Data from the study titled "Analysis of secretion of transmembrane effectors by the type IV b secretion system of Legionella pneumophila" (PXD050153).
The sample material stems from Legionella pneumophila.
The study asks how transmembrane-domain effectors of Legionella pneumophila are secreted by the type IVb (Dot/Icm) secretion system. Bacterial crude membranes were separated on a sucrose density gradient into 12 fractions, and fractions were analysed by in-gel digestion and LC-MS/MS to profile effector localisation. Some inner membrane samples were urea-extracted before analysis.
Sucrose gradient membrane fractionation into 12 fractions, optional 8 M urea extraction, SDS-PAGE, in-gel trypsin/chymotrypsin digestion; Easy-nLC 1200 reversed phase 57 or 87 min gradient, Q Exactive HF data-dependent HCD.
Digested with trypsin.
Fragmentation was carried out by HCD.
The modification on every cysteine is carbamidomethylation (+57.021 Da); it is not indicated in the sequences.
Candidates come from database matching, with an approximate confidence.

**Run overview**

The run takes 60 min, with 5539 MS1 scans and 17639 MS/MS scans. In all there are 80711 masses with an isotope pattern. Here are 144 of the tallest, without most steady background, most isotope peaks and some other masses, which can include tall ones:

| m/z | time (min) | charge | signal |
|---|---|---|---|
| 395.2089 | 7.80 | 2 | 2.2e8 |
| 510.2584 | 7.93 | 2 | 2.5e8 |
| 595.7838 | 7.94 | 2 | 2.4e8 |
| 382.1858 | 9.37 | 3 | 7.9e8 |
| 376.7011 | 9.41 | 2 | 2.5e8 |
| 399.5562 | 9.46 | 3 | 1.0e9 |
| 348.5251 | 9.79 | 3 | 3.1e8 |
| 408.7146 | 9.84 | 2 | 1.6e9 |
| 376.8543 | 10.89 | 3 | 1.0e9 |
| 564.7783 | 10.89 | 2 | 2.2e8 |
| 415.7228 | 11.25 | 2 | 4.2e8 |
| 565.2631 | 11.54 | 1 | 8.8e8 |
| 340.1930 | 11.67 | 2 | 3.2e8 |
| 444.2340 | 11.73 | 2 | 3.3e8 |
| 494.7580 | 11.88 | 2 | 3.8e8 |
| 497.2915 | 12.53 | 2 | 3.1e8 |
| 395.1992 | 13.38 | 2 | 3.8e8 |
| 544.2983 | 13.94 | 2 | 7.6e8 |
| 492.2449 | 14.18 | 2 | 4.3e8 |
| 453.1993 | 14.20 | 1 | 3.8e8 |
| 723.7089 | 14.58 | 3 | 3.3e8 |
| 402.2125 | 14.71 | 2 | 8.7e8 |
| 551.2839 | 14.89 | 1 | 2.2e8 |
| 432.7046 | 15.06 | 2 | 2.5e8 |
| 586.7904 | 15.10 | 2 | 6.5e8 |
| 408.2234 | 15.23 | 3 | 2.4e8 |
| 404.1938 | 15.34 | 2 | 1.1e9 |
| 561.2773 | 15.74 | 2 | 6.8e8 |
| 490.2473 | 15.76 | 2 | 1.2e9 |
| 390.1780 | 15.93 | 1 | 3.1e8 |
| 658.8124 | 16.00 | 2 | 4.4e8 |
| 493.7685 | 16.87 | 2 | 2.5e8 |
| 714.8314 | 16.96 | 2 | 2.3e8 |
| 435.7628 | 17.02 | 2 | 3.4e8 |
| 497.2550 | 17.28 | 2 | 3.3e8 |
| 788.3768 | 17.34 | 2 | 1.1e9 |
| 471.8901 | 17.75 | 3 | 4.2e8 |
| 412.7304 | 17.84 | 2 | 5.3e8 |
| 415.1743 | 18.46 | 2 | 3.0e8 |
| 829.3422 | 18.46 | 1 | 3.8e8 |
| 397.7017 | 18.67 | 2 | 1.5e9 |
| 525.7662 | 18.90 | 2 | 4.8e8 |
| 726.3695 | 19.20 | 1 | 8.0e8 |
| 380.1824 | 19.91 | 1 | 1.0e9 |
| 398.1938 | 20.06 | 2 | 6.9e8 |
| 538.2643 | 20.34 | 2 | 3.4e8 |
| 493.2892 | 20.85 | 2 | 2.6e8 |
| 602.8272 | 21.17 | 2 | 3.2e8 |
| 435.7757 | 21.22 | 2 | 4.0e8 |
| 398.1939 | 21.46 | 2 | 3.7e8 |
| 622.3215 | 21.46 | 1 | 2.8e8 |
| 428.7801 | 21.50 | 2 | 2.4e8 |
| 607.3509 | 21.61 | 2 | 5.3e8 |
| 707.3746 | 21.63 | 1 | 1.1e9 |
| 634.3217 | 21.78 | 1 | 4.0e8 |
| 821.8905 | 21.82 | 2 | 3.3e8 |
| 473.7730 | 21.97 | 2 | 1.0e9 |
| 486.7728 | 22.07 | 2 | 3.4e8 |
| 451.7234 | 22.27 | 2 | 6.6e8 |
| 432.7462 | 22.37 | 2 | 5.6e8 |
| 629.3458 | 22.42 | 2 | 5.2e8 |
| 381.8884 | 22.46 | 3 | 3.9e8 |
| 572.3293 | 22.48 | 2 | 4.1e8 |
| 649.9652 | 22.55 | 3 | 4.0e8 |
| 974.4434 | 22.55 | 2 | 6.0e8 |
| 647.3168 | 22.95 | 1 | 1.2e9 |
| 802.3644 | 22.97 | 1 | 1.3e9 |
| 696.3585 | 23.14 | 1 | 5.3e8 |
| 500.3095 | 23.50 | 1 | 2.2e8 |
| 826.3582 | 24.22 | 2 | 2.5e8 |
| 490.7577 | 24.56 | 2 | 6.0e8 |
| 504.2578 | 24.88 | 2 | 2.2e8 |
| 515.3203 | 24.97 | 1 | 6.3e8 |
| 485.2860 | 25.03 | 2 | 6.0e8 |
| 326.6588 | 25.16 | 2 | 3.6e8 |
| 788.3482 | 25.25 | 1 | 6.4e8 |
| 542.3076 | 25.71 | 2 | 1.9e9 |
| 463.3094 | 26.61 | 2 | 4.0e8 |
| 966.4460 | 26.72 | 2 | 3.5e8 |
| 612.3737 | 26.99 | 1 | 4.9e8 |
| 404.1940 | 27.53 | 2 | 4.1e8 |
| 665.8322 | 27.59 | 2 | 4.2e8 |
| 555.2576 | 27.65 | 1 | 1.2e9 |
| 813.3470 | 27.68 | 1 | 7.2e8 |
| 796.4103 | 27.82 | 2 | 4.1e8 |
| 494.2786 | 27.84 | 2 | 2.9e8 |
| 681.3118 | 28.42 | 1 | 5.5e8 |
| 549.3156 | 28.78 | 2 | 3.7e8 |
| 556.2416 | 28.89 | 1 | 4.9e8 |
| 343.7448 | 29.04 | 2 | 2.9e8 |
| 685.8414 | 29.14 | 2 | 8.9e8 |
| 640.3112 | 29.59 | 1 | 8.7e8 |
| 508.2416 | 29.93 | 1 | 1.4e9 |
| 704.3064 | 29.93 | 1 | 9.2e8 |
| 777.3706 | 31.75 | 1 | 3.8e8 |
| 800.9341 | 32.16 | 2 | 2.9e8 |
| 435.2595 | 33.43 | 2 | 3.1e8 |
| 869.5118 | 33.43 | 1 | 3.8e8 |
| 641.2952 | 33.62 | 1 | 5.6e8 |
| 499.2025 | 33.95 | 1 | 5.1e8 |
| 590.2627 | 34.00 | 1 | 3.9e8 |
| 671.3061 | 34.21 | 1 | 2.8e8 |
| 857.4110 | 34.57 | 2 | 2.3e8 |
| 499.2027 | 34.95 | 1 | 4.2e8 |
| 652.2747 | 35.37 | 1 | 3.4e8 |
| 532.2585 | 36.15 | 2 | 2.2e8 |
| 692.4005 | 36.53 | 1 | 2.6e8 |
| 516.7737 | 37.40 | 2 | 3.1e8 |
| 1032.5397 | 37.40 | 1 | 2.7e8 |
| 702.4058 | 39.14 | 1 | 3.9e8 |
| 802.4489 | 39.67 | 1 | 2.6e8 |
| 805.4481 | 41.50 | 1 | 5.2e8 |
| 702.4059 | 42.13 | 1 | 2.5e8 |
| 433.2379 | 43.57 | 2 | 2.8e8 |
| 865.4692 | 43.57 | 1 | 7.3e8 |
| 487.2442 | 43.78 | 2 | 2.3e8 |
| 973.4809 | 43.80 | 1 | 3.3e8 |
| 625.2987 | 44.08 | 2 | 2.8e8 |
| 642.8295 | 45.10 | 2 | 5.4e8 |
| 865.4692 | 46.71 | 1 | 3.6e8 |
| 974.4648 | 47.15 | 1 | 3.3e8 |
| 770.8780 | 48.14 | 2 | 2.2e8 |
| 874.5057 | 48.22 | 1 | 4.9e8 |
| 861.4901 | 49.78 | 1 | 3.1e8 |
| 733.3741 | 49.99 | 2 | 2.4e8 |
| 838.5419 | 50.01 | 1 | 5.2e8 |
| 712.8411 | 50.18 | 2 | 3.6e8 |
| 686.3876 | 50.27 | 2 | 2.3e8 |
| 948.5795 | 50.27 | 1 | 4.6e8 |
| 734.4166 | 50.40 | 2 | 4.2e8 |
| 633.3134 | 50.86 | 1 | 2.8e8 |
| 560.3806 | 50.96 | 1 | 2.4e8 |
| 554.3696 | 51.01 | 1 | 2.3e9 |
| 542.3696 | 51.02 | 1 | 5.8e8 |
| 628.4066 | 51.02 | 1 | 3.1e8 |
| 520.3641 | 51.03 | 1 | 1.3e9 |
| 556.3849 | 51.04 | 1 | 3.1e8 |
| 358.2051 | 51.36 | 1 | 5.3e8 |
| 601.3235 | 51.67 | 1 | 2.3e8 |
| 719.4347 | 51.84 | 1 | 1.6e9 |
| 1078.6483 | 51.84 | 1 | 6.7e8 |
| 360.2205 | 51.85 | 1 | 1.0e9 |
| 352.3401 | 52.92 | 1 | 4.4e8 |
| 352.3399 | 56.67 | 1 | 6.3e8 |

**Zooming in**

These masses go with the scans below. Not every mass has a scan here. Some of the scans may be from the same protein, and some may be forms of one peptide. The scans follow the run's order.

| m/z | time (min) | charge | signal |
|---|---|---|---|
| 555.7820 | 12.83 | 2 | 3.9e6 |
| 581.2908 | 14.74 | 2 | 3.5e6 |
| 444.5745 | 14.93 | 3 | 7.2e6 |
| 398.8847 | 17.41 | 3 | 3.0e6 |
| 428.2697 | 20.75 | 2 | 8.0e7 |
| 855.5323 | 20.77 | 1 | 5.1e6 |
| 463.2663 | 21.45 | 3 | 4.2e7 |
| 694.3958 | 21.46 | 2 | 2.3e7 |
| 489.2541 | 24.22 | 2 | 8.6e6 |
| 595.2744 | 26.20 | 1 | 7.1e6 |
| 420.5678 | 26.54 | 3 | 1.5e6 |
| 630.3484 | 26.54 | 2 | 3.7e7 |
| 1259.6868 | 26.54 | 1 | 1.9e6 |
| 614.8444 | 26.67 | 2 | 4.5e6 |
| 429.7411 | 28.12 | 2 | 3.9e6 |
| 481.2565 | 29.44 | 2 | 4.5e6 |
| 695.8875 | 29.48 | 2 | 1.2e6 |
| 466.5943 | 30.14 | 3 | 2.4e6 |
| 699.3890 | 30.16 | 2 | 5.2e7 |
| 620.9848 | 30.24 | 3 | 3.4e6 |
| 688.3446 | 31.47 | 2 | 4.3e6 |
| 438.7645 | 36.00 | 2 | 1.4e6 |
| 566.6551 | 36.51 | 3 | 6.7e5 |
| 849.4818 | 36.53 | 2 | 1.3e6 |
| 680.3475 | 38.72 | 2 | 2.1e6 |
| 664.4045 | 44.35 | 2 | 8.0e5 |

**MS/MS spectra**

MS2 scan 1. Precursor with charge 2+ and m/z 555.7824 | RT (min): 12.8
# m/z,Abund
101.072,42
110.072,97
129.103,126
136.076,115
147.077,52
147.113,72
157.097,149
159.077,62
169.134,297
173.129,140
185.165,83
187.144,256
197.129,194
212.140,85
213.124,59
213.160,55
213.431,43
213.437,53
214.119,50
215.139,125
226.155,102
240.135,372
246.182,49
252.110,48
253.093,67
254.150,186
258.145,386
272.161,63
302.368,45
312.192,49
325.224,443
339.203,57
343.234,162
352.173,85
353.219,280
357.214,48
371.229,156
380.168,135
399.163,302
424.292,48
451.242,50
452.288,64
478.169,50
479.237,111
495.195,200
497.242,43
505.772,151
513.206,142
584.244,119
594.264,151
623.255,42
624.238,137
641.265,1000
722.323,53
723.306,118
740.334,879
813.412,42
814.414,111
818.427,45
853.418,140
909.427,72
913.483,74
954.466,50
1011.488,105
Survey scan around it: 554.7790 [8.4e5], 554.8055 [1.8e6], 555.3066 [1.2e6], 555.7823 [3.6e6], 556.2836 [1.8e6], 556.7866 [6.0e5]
Annotation: 641.265: y6 | 740.334: y7 | 258.145: b3 | 240.135: b3-H2O | 399.163: y3 | 353.219: b4-H2O | 187.144: internal TI-CO | 495.195: y4-H2O | 197.129: internal TI-H2O | 254.150: internal GTI-H2O | 343.234: a4 | 371.229: b4 | 157.097: b2 | 513.206: y4 | 853.418: y8 | 624.238: y6-NH3 | 380.168: internal GANH | 129.103: a2 | 215.139: internal TI | 584.244: y5 | 723.306: y7-NH3 | 1011.488: y10 | 110.072: imm H | 185.165: internal IV-CO | 253.093: internal HD | 452.288: b5-H2O | 272.161: internal GTI | 159.077: internal GT | 213.160: internal IV | 722.323: y7-H2O | 147.077: y1 | 954.466: y9 | 252.110: internal NH | 497.242: y10-H2O²⁺ | 101.072: imm Q | 623.255: y6-H2O
Sequences that fit: {"VGTIVGANHDQ": "99%"}
Protein: Uridylate kinase (pyrH, Q5ZUT0)

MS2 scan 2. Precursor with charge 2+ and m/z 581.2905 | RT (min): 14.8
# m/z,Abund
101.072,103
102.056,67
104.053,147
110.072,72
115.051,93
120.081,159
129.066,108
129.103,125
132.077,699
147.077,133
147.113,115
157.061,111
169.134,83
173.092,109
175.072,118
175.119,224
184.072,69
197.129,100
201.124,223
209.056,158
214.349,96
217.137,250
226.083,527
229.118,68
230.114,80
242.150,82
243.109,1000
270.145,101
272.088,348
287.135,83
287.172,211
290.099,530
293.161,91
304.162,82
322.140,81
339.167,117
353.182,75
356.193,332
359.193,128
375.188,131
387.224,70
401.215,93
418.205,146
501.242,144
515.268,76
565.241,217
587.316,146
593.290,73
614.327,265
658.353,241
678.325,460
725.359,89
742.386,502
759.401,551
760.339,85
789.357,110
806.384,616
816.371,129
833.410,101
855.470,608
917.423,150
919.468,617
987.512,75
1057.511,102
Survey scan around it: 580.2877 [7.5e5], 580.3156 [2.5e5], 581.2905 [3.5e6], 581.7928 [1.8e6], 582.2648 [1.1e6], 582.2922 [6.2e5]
Annotation: 243.109: b2 | 919.468: y7 | 806.384: y6 | 855.470: y7-CH4SO | 226.083: b2-NH3 | 742.386: y6-CH4SO | 678.325: y5 | 356.193: b3 | 614.327: y5-CH4SO | 175.119: y1 | 565.241: y4 | 104.053: imm M | 418.205: y3 | 501.242: y4-CH4SO | 339.167: b3-NH3 | 789.357: y6-NH3 | 101.072: imm Q | 287.135: y2-NH3 | 304.162: y2 | 102.056: imm E
Sequences that fit: {"NQLQLM[Oxidation]NER": "99%"}
Protein: Type 4a pilus biogenesis protein PilO (pilO, A0AAN5PI69)

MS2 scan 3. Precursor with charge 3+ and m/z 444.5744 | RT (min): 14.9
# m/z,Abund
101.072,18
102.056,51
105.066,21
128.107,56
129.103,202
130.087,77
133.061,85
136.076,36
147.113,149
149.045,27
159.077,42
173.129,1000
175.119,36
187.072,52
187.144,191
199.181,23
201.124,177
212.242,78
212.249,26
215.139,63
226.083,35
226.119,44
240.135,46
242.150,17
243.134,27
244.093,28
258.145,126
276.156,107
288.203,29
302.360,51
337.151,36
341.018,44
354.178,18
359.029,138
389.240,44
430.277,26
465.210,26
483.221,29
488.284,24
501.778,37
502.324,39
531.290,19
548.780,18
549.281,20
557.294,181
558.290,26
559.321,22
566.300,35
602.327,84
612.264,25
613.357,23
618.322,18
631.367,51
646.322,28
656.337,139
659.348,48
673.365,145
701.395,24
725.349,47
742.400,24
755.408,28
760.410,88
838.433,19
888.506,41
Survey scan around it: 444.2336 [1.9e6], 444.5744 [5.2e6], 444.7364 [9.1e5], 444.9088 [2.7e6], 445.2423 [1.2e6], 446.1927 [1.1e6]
Annotation: 129.103: y1-H2O | 147.113: y1 | 258.145: y2-H2O | 276.156: y2 | 130.087: y1-NH3 | 102.056: a1 | 725.349: b6-H2O | 389.240: y3 | 483.221: b4-H2O | 838.433: b7-H2O
Sequences that fit: {"EEKNIELSLEK": "80%"}
Protein: histidine kinase (JBJ86_07375, A0AAN5PJA9), if the peptide is right

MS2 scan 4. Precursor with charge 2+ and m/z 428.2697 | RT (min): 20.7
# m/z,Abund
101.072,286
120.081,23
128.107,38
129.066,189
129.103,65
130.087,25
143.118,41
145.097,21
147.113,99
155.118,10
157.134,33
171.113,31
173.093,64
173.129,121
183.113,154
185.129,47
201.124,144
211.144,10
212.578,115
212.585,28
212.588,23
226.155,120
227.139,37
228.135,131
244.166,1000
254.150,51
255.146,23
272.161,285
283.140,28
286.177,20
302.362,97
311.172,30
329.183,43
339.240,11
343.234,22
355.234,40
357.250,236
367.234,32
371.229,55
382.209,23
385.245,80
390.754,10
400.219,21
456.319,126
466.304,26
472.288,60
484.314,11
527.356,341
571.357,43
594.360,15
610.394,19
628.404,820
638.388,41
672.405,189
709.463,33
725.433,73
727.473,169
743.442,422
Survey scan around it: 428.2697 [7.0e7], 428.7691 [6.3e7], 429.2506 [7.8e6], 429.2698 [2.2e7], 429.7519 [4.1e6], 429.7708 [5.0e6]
Annotation: 244.166: y2 | 628.404: y6 | 527.356: y5 | 101.072: a2 | 272.161: internal AVT | 357.250: y3 | 129.066: b2 | 727.473: y7 | 183.113: internal VT-H2O | 201.124: internal VT | 228.135: b3 | 456.319: y4 | 173.129: internal VT-CO | 226.155: y2-H2O | 147.113: y1 | 385.245: internal TAVL | 129.103: y1-H2O | 173.093: internal TA | 371.229: internal VTAV | 254.150: internal AVT-H2O | 329.183: b4 | 143.118: internal AV-CO | 355.234: y7-H2O²⁺ | 227.139: y2-NH3 | 709.463: y7-H2O | 171.113: internal AV | 311.172: b4-H2O | 130.087: y1-NH3 | 382.209: b5-H2O | 145.097: internal TA-CO | 400.219: b5 | 610.394: y6-H2O | 594.360: b7-H2O | 339.240: y3-H2O | 211.144: internal LP | 390.754: y8-H2O²⁺
Sequences that fit: {"GAVTAVLPK": "99%"}
Protein: Sec translocon accessory complex subunit YajC (yajC, A0A129BXR8)

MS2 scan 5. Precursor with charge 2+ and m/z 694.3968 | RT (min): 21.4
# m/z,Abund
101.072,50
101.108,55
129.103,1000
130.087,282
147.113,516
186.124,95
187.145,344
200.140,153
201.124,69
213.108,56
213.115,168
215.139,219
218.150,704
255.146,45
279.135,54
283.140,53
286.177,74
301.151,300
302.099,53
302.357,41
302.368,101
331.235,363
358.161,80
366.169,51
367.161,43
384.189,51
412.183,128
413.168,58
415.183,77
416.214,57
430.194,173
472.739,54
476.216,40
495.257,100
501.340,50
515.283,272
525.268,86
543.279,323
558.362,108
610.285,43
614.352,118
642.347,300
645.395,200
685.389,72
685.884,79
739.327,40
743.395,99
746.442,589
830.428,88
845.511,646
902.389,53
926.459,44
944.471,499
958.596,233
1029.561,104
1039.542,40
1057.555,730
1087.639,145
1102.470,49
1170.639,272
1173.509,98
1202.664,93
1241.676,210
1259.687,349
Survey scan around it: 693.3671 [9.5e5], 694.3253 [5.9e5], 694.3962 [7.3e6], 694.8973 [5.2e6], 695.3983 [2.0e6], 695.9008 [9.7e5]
Annotation: 129.103: y1-H2O | 1057.555: b11 | 218.150: y2 | 845.511: y9 | 746.442: y8 | 147.113: y1 | 944.471: b10 | 331.235: y3 | 1259.687: y13 | 543.279: b5 | 301.151: b3 | 642.347: b6 | 130.087: y1-NH3 | 515.283: a5 | 1170.639: b12 | 958.596: y10 | 1241.676: b13 | 645.395: y7 | 430.194: b4 | 200.140: y2-H2O | 1087.639: y11 | 412.183: b4-H2O | 614.352: a6 | 558.362: y6 | 1029.561: a11 | 743.395: b7 | 186.124: b2 | 1202.664: y12 | 830.428: b8 | 525.268: b5-H2O | 358.161: internal DEI | 685.884: precursor-NH3²⁺ | 415.183: internal GDEI | 685.389: precursor-H2O²⁺ | 201.124: y2-NH3 | 413.168: b4-NH3 | 101.108: a1 | 472.739: b10²⁺ | 283.140: b3-H2O | 302.099: internal GDE | 501.340: y5 | 926.459: b10-H2O | 1039.542: b11-H2O
Sequences that fit: {"KGDEIVTSGGILAK": "99%"}
Protein: Sec translocon accessory complex subunit YajC (yajC, A0A129BXR8)

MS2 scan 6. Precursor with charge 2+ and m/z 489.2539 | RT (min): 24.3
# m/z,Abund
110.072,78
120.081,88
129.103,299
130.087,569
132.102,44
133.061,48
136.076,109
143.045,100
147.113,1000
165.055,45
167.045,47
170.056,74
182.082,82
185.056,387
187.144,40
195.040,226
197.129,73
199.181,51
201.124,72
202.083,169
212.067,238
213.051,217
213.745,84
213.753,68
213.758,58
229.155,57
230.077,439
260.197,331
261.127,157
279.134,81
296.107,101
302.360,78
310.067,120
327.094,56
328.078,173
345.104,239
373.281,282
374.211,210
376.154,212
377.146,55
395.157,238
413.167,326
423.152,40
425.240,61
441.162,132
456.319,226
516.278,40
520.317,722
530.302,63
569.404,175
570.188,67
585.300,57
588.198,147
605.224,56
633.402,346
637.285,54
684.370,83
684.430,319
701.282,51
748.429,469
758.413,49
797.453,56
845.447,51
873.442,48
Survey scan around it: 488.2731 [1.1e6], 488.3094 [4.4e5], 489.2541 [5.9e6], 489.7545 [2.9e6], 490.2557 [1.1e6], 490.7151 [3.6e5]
Annotation: 147.113: y1 | 520.317: y4 | 130.087: y1-NH3 | 748.429: y6 | 230.077: b3 | 260.197: y2 | 684.430: y6-CH4SO | 129.103: y1-H2O | 373.281: y3 | 212.067: b3-H2O | 456.319: y4-CH4SO | 376.154: internal IDM[Oxidation] | 374.211: internal M[Oxidation]LL | 202.083: a3 | 261.127: internal M[Oxidation]L | 605.224: b6 | 845.447: y7-H2O
Sequences that fit: {"GGDIDM[Oxidation]LLK": "85%", "GGDDIM[Oxidation]LLK": "10%"}
Protein: Uncharacterized protein (C3928_10580, A0A133WX90)

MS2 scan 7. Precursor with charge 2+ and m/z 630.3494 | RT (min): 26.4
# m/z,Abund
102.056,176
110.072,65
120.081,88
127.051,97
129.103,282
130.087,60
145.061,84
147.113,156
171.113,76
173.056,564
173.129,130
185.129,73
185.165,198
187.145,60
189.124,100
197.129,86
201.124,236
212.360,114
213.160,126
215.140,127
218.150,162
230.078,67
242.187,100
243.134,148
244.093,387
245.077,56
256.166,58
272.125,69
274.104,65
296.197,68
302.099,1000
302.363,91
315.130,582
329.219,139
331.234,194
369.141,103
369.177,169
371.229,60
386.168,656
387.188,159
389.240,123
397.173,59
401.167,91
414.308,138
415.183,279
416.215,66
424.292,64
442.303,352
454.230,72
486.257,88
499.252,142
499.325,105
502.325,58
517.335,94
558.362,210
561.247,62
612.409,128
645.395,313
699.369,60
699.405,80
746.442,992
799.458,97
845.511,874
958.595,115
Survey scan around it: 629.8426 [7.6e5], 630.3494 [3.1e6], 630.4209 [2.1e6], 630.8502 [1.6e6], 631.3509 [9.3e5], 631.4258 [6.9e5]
Compared with scan 5, this peptide measures about 128.09 Da lighter. Shared peaks include scan 5's y1, y2, y3, y6, y7, y8, y9 and y10. Shifted by that mass: that scan's b3 to 173.056 (b2 here), b4 to 302.099 (b3 here), b5 to 415.183 (b4 here).
Annotation: 302.099: b3 | 746.442: y8 | 845.511: y9 | 173.056: b2 | 645.395: y7 | 129.103: y1-H2O | 415.183: b4 | 201.124: y2-NH3 | 558.362: y6 | 185.165: internal IV-CO | 331.234: y3 | 102.056: imm E | 218.150: y2 | 387.188: a4 | 147.113: y1 | 243.134: internal EI | 215.140: internal EI-CO | 213.160: internal IV | 958.595: y10 | 145.061: a2 | 171.113: internal GI | 185.129: internal LA | 274.104: a3 | 130.087: y1-NH3 | 397.173: b4-H2O | 245.077: internal DE
Sequences that fit: {"GDEIVTSGGILAK": "99%"}
Protein: Sec translocon accessory complex subunit YajC (yajC, A0A129BXR8)

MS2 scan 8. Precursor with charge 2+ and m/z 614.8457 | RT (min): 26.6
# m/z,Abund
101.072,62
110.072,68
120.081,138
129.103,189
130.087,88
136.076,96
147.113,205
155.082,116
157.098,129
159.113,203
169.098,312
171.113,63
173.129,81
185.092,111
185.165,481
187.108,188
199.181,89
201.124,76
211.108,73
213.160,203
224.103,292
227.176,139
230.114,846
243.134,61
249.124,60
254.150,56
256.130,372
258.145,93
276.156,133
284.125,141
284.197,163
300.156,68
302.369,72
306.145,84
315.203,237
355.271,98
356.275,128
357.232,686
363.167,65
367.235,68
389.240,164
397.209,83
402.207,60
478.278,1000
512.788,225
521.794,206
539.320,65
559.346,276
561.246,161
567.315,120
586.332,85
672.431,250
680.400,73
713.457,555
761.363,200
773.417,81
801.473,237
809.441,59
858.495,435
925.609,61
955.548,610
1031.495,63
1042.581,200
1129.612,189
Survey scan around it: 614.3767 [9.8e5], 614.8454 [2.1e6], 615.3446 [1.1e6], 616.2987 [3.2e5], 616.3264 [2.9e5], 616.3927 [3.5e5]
Annotation: 478.278: y9²⁺ | 955.548: y9 | 858.495: y8 | 256.130: b3-H2O | 169.098: b2-H2O | 559.346: y5 | 672.431: y6 | 801.473: y7 | 512.788: y10-H2O²⁺ | 521.794: y10²⁺ | 147.113: y1 | 159.113: a2 | 1042.581: y10 | 1129.612: y11 | 129.103: y1-H2O | 187.108: b2 | 389.240: y3 | 284.197: internal LGI | 284.125: internal PGE | 227.176: internal II | 276.156: y2 | 157.098: internal SP-CO | 567.315: internal PGELGI | 155.082: internal PG | 185.092: internal SP | 258.145: y2-H2O | 199.181: internal II-CO | 130.087: y1-NH3 | 397.209: internal PGEL | 300.156: internal GEL | 171.113: internal LG | 243.134: internal EL
Sequences that fit: {"VSSPGELGIIEK": "99%"}
Protein: histidine kinase (JBJ86_07375, A0AAN5PJA9)

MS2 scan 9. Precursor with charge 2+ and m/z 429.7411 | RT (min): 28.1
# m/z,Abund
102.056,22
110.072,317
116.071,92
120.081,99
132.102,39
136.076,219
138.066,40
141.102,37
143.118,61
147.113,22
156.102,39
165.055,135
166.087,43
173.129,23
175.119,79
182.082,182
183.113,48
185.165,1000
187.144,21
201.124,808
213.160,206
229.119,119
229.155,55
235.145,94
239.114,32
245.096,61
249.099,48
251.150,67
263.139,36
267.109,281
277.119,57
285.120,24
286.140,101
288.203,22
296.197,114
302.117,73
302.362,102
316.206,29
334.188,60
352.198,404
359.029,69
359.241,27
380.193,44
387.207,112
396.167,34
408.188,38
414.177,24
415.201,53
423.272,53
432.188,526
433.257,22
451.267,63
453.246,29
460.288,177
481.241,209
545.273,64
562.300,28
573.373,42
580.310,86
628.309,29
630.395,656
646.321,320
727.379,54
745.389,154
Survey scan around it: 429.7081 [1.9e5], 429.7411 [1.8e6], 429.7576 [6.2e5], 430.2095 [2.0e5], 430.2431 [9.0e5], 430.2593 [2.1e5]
Annotation: 185.165: a2 | 432.188: y3 | 352.198: internal TLH | 646.321: y5 | 110.072: imm H | 481.241: internal TLHE | 213.160: b2 | 745.389: y6 | 296.197: b3-H2O | 120.081: imm F | 545.273: y4 | 451.267: internal VTLH | 334.188: internal TLH-H2O | 277.119: y2-H2O | 727.379: y6-H2O | 380.193: internal LHE | 166.087: y1 | 628.309: y5-H2O | 414.177: y3-H2O | 102.056: imm E
Sequences that fit: {"IVTLHEF": "99%"}
Protein: Type 4a pilus biogenesis protein PilO (pilO, A0AAN5PI69)

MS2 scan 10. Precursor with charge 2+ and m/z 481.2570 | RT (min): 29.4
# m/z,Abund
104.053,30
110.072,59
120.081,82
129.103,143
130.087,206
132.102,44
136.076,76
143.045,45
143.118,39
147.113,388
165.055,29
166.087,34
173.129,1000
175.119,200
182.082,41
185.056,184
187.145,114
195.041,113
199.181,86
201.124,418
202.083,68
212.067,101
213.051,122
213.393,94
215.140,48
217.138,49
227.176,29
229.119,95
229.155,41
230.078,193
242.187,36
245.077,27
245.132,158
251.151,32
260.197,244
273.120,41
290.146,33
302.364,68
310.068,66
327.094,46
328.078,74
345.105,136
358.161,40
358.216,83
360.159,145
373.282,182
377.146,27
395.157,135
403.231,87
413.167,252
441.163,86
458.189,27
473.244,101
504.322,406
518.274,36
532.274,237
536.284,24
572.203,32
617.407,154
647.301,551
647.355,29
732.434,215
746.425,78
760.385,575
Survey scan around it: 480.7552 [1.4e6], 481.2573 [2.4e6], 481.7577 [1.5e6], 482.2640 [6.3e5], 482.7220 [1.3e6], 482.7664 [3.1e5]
Annotation: 504.322: y4 | 147.113: y1 | 260.197: y2 | 732.434: y6 | 130.087: y1-NH3 | 230.078: b3 | 373.282: y3 | 617.407: y5 | 360.159: internal DIM | 129.103: y1-H2O | 345.105: b4 | 473.244: internal DIML | 212.067: b3-H2O | 358.216: internal IML | 202.083: a3 | 327.094: b4-H2O | 242.187: y2-H2O | 104.053: imm M | 458.189: b5
Sequences that fit: {"GGDDIMLLK": "45%", "GGDIDMLLK": "30%"}

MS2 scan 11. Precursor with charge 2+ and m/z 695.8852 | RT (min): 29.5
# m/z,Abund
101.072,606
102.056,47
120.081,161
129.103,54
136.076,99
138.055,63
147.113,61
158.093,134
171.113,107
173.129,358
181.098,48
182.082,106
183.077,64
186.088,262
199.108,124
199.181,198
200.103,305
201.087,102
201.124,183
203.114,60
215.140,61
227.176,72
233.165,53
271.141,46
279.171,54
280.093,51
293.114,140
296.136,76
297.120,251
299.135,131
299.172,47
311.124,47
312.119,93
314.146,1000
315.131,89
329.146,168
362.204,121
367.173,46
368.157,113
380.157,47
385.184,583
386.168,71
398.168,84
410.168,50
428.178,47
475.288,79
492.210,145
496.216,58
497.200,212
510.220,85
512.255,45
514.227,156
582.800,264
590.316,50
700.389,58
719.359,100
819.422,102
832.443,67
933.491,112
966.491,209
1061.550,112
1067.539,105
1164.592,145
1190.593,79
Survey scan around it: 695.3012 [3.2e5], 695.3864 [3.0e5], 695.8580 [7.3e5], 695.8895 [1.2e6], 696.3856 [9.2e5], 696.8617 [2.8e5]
Annotation: 101.072: imm Q | 582.800: y10²⁺ | 966.491: y8 | 199.181: a2 | 120.081: imm F | 1164.592: y10 | 362.204: y3 | 1067.539: y9 | 819.422: y7 | 475.288: y4 | 227.176: b2 | 147.113: y1 | 129.103: y1-H2O | 102.056: imm E
Sequences that fit: {"ILPTFSEQISQK": "95%"}
Protein: NADH:ubiquinone reductase (non-electrogenic) (O6C86_09995, A0AAP3HDQ2)
Likely interfering peptide: SLEGATLEDLGSAK, 2+, precursor 695.86. Ions: 201.124: b2 | 590.316: y6 | 719.359: y7 | 832.443: y8 | 933.491: y9 | 1061.550: y11 | 1190.593: y12

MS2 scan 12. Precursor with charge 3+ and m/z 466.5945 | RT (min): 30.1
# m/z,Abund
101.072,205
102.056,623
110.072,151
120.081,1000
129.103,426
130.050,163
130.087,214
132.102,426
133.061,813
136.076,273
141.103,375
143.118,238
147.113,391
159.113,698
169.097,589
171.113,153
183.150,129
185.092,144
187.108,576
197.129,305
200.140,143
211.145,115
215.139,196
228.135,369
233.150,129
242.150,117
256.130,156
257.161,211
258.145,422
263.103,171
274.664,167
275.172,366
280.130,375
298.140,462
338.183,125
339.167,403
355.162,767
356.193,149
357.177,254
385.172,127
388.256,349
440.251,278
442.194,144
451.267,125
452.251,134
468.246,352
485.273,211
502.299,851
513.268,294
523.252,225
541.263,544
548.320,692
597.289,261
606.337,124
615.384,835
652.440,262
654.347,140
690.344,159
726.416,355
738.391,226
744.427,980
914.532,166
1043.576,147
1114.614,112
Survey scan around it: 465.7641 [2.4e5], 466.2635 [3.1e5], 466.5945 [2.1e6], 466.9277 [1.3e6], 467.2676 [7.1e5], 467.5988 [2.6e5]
Annotation: 744.427: y6 | 502.299: y4 | 615.384: y5 | 355.162: internal PAEG | 159.113: a2 | 102.056: imm E | 169.097: b2-H2O | 187.108: b2 | 541.263: b6 | 298.140: internal PAE | 129.103: y1-H2O | 258.145: y2-NH3 | 339.167: internal EIN-H2O | 147.113: y1 | 280.130: internal PAE-H2O | 275.172: y2 | 726.416: y6-H2O | 468.246: internal PAEGI | 388.256: y3 | 513.268: a6 | 597.289: internal PAEGIE | 357.177: internal EIN | 523.252: b6-H2O | 130.087: y1-NH3 | 485.273: y4-NH3 | 257.161: y2-H2O | 101.072: imm Q | 914.532: y8 | 256.130: internal SPA | 356.193: internal NLQ | 1043.576: y9 | 654.347: b7 | 385.172: internal SPAE | 606.337: y11²⁺ | 1114.614: y10
Sequences that fit: {"VSPAEGIEINLQK": "99%"}
Protein: Sec translocon accessory complex subunit YajC (yajC, A0A129BXR8)

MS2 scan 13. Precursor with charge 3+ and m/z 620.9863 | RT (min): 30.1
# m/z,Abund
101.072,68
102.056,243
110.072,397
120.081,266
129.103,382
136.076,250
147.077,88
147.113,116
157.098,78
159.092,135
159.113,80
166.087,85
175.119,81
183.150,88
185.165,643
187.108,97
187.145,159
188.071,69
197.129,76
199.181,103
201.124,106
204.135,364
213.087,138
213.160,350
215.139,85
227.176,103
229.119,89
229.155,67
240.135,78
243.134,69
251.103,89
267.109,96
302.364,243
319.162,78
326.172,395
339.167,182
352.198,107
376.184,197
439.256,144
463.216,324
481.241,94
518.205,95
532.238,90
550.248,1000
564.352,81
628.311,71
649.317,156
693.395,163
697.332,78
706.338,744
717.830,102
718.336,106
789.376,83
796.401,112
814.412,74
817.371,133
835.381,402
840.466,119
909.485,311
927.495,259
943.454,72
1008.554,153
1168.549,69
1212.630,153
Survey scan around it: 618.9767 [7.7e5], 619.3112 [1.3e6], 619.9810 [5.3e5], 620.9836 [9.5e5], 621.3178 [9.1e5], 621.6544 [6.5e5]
Annotation: 550.248: y6 | 706.338: y8 | 185.165: a2 | 835.381: y9 | 110.072: imm H | 129.103: y1-H2O | 204.135: y2 | 213.160: b2 | 463.216: y5 | 909.485: b8-H2O | 120.081: imm F | 927.495: b8 | 102.056: imm E | 376.184: y4 | 693.395: b6 | 187.145: internal TL-CO | 649.317: y7 | 1008.554: b9-H2O | 1212.630: b11 | 817.371: y9-H2O | 840.466: b7 | 147.113: y1 | 352.198: internal TLH | 718.336: y14²⁺ iso1 | 201.124: internal VT | 717.830: y14²⁺ | 187.108: y2-NH3 | 267.109: internal HE | 481.241: internal TLHE | 532.238: y6-H2O | 229.119: internal VE | 215.139: internal TL | 564.352: b5 | 319.162: y3 | 157.098: internal GV | 197.129: internal TL-H2O | 1168.549: y12
Sequences that fit: {"IVTLHEFSVEGVSSGDGK": "99%"}
Protein: Type 4a pilus biogenesis protein PilO (pilO, A0AAN5PI69)

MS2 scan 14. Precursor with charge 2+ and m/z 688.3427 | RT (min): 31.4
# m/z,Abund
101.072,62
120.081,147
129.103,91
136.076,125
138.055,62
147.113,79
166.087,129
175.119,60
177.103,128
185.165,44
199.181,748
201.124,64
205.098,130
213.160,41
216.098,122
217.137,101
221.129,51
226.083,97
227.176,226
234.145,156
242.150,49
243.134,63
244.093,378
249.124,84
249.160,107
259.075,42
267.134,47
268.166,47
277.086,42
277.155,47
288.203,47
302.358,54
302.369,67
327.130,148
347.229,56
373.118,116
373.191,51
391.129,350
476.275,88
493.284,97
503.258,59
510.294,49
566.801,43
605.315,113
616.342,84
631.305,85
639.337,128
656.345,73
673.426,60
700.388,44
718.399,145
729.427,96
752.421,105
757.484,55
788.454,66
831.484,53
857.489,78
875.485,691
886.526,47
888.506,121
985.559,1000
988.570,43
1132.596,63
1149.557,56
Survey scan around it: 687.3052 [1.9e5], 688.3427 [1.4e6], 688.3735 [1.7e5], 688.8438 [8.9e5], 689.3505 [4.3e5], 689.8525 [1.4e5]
Annotation: 985.559: y9 | 244.093: b2 | 391.129: b3 | 234.145: y2 | 327.130: b3-CH4SO | 718.399: y6 | 639.337: internal PGLLEE | 216.098: a2 | 888.506: y8 | 373.118: b3-H2O | 605.315: y5 | 493.284: y9²⁺ | 226.083: b2-H2O | 129.103: y1-H2O | 476.275: y4 | 147.113: y1 | 656.345: precursor-CH4SO²⁺ | 1132.596: y10 | 347.229: y3 | 831.484: y7 | 510.294: internal PGLLE | 268.166: internal PGL | 700.388: y6-H2O | 566.801: y10²⁺
Sequences that fit: {"NEM[Oxidation]PGLLEEISK": "99%"}
Protein: Type 4a pilus biogenesis protein PilO (pilO, A0AAN5PI69)

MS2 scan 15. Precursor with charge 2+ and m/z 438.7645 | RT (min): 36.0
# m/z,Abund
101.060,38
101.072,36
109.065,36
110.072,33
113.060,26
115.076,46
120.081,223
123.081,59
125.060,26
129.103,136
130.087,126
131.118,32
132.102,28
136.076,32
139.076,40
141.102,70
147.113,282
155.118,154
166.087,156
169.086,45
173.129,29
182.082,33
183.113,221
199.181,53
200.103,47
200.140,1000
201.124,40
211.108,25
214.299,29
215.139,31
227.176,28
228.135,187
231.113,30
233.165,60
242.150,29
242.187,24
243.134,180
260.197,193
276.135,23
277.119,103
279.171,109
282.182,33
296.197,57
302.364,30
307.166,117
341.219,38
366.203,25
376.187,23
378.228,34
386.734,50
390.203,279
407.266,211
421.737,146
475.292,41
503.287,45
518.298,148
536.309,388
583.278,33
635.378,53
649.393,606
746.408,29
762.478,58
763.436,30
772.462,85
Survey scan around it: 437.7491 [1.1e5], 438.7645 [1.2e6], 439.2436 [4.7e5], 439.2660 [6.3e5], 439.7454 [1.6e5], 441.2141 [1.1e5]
Annotation: 200.140: a2 | 649.393: y5 | 536.309: y4 | 147.113: y1 | 390.203: internal IEF | 120.081: imm F | 407.266: y3 | 260.197: y2 | 228.135: b2 | 243.134: internal IE | 518.298: y4-H2O | 129.103: y1-H2O | 130.087: y1-NH3 | 277.119: internal EF | 762.478: y6 | 199.181: internal LI-CO | 503.287: internal LIEF | 341.219: b3 | 215.139: internal IE-CO | 227.176: internal LI | 211.108: b2-NH3 | 242.187: y2-H2O
Sequences that fit: {"NLIEFIK": "45%", "NILEFLK": "45%", "NIIEFLK": "5%"}
Protein: cyclic-guanylate-specific phosphodiesterase (O6C86_04120, A0AAP3HDN9)

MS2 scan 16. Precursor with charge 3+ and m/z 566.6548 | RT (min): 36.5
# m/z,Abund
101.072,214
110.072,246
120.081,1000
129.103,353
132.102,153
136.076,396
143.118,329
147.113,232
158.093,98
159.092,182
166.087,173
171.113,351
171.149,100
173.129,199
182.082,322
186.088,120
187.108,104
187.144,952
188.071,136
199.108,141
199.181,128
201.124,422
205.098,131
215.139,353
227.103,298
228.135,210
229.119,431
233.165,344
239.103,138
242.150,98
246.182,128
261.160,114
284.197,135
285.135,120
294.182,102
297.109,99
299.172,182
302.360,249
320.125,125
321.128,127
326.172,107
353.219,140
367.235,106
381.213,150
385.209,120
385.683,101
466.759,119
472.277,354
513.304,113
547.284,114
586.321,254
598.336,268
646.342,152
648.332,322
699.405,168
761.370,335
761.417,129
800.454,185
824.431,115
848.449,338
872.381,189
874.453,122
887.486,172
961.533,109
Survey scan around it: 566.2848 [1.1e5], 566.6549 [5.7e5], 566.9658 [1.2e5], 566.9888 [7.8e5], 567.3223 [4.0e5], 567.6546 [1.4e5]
Annotation: 187.144: a2 | 472.277: y4 | 129.103: y1-H2O | 215.139: b2 | 586.321: y5 | 147.113: y1 | 101.072: imm Q | 800.454: y7 | 299.172: internal LQG | 887.486: y8 | 699.405: y6 | 284.197: internal GLI | 246.182: y2 | 513.304: b5 | 326.172: b3-NH3
Sequences that fit: {"TLQGLINASTINPEVK": "99%"}
Protein: histidine kinase (JBJ86_07375, A0AAN5PJA9)

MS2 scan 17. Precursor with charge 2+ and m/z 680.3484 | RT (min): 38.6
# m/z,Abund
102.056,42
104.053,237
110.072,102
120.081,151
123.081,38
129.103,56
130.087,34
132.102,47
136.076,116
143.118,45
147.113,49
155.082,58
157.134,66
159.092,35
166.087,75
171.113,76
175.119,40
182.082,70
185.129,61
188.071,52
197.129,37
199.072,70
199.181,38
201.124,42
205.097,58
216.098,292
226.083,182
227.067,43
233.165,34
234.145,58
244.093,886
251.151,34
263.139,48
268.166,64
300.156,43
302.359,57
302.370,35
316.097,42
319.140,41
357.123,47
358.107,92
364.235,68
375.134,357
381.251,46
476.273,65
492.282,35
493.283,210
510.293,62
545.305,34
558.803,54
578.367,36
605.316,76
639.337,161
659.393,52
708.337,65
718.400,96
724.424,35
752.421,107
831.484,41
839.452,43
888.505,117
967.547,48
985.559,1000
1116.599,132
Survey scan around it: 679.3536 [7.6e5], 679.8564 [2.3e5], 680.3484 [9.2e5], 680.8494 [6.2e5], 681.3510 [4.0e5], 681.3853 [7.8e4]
Compared with scan 14, the neutral mass is about 15.99 Da lighter. Shared peaks include that scan's y2, y4, y5, y6, y7, y8, y9 and y9²⁺. Shifted by that mass, divided by the ion's charge: that scan's b3 to 375.134, y10 to 1116.599, y10²⁺ to 558.803.
Annotation: 985.559: y9 | 244.093: b2 | 375.134: b3 | 216.098: a2 | 104.053: imm M | 493.283: y9²⁺ | 226.083: b2-H2O | 639.337: internal PGLLEE | 1116.599: y10 | 888.505: y8 | 718.400: y6 | 358.107: b3-NH3 | 171.113: internal GL | 605.316: y5 | 476.273: y4 | 268.166: internal PGL | 510.293: internal PGLLE | 234.145: y2 | 155.082: internal PG | 129.103: y1-H2O | 558.803: y10²⁺ | 147.113: y1 | 967.547: y9-H2O | 357.123: b3-H2O | 381.251: internal PGLL | 143.118: internal GL-CO | 227.067: b2-NH3 | 201.124: internal IS | 102.056: imm E | 831.484: y7 | 130.087: y1-NH3
Sequences that fit: {"NEMPGLLEEISK": "99%"}
Protein: Type 4a pilus biogenesis protein PilO (pilO, A0AAN5PI69)

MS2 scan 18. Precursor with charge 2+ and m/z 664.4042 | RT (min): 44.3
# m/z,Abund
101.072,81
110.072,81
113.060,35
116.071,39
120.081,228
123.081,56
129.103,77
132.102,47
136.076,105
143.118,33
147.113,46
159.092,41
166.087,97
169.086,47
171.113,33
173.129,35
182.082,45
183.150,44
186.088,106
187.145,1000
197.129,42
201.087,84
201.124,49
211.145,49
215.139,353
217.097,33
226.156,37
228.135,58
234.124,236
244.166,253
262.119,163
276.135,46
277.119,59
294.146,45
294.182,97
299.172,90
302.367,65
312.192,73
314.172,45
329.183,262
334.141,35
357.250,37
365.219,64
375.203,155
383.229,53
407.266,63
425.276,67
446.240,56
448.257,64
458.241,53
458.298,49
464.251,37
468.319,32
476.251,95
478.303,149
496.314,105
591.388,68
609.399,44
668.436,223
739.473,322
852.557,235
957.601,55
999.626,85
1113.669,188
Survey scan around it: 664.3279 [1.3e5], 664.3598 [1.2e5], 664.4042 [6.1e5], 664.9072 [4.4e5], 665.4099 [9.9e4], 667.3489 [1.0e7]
Annotation: 187.145: a2 | 215.139: b2 | 739.473: y7 | 329.183: b3 | 244.166: y2 | 234.124: internal NF-CO | 852.557: y8 | 120.081: imm F | 668.436: y6 | 1113.669: y10 | 262.119: internal NF | 375.203: internal INF | 294.182: internal PIT-H2O | 476.251: b4 | 999.626: y9 | 129.103: y1-H2O | 312.192: internal PIT | 425.276: internal PITI | 448.257: a4 | 228.135: internal IN | 446.240: internal NFIA | 458.241: b4-H2O | 383.229: internal APIT | 458.298: y4 | 211.145: internal PI | 147.113: y1 | 183.150: internal PI-CO | 197.129: b2-H2O | 357.250: y3 | 226.156: y2-H2O
Sequences that fit: {"TINFIAPITIPK": "99%"}
Protein: histidine kinase (JBJ86_07375, A0AAN5PJA9)

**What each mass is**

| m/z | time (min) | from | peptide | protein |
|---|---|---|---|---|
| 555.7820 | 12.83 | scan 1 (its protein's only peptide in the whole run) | VGTIVGANHDQ | pyrH (rests on one peptide) |
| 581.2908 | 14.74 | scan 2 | NQLQLM[Oxidation]NER | pilO |
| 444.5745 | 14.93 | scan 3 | EEKNIELSLEK (uncertain) | histidine kinase (A0AAN5PJA9), if the peptide is right |
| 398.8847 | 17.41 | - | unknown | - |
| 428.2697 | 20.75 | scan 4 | GAVTAVLPK | yajC |
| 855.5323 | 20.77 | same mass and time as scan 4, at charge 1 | GAVTAVLPK | yajC |
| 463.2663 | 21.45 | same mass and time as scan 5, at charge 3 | KGDEIVTSGGILAK | yajC |
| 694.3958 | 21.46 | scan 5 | KGDEIVTSGGILAK | yajC |
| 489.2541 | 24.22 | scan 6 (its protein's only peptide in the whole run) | GGDIDM[Oxidation]LLK | Uncharacterized protein (A0A133WX90) (rests on one peptide) |
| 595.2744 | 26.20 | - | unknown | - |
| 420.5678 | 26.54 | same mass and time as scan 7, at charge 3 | GDEIVTSGGILAK | yajC |
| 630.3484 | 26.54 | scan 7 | GDEIVTSGGILAK | yajC |
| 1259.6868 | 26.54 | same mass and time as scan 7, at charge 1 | GDEIVTSGGILAK | yajC |
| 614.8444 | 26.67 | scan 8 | VSSPGELGIIEK | histidine kinase (A0AAN5PJA9) |
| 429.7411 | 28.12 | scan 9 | IVTLHEF | pilO |
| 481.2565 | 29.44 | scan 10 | GGDDIMLLK (only a guess) | - |
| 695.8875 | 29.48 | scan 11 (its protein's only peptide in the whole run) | ILPTFSEQISQK | NADH:ubiquinone reductase (non-electrogenic) (A0AAP3HDQ2) (rests on one peptide) |
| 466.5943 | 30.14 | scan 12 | VSPAEGIEINLQK | yajC |
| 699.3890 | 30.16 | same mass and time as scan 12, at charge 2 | VSPAEGIEINLQK | yajC |
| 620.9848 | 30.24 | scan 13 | IVTLHEFSVEGVSSGDGK | pilO |
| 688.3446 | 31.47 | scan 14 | NEM[Oxidation]PGLLEEISK | pilO |
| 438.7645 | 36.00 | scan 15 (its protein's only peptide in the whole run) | NLIEFIK (I or L uncertain) | cyclic-guanylate-specific phosphodiesterase (A0AAP3HDN9) (rests on one peptide) |
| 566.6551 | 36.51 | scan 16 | TLQGLINASTINPEVK | histidine kinase (A0AAN5PJA9) |
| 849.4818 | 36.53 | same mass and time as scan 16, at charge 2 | TLQGLINASTINPEVK | histidine kinase (A0AAN5PJA9) |
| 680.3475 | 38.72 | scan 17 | NEMPGLLEEISK | pilO |
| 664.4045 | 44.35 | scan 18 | TINFIAPITIPK | histidine kinase (A0AAN5PJA9) |

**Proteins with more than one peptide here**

- Scans 2, 9, 13, 14 and 17: 4 peptides of Type 4a pilus biogenesis protein PilO (pilO, A0AAN5PI69). These scans cover residues 90-98, 110-121 and 173-190 of its 211 residues.
- Scans 4, 5, 7 and 12: 4 peptides of Sec translocon accessory complex subunit YajC (yajC, A0A129BXR8). These scans cover residues 60-73 and 84-105 of its 111 residues.
- Scans 8, 16 and 18: 3 peptides of histidine kinase (JBJ86_07375, A0AAN5PJA9). These scans cover residues 68-83, 127-138 and 232-243 of its 910 residues. Scan 3 may belong here too.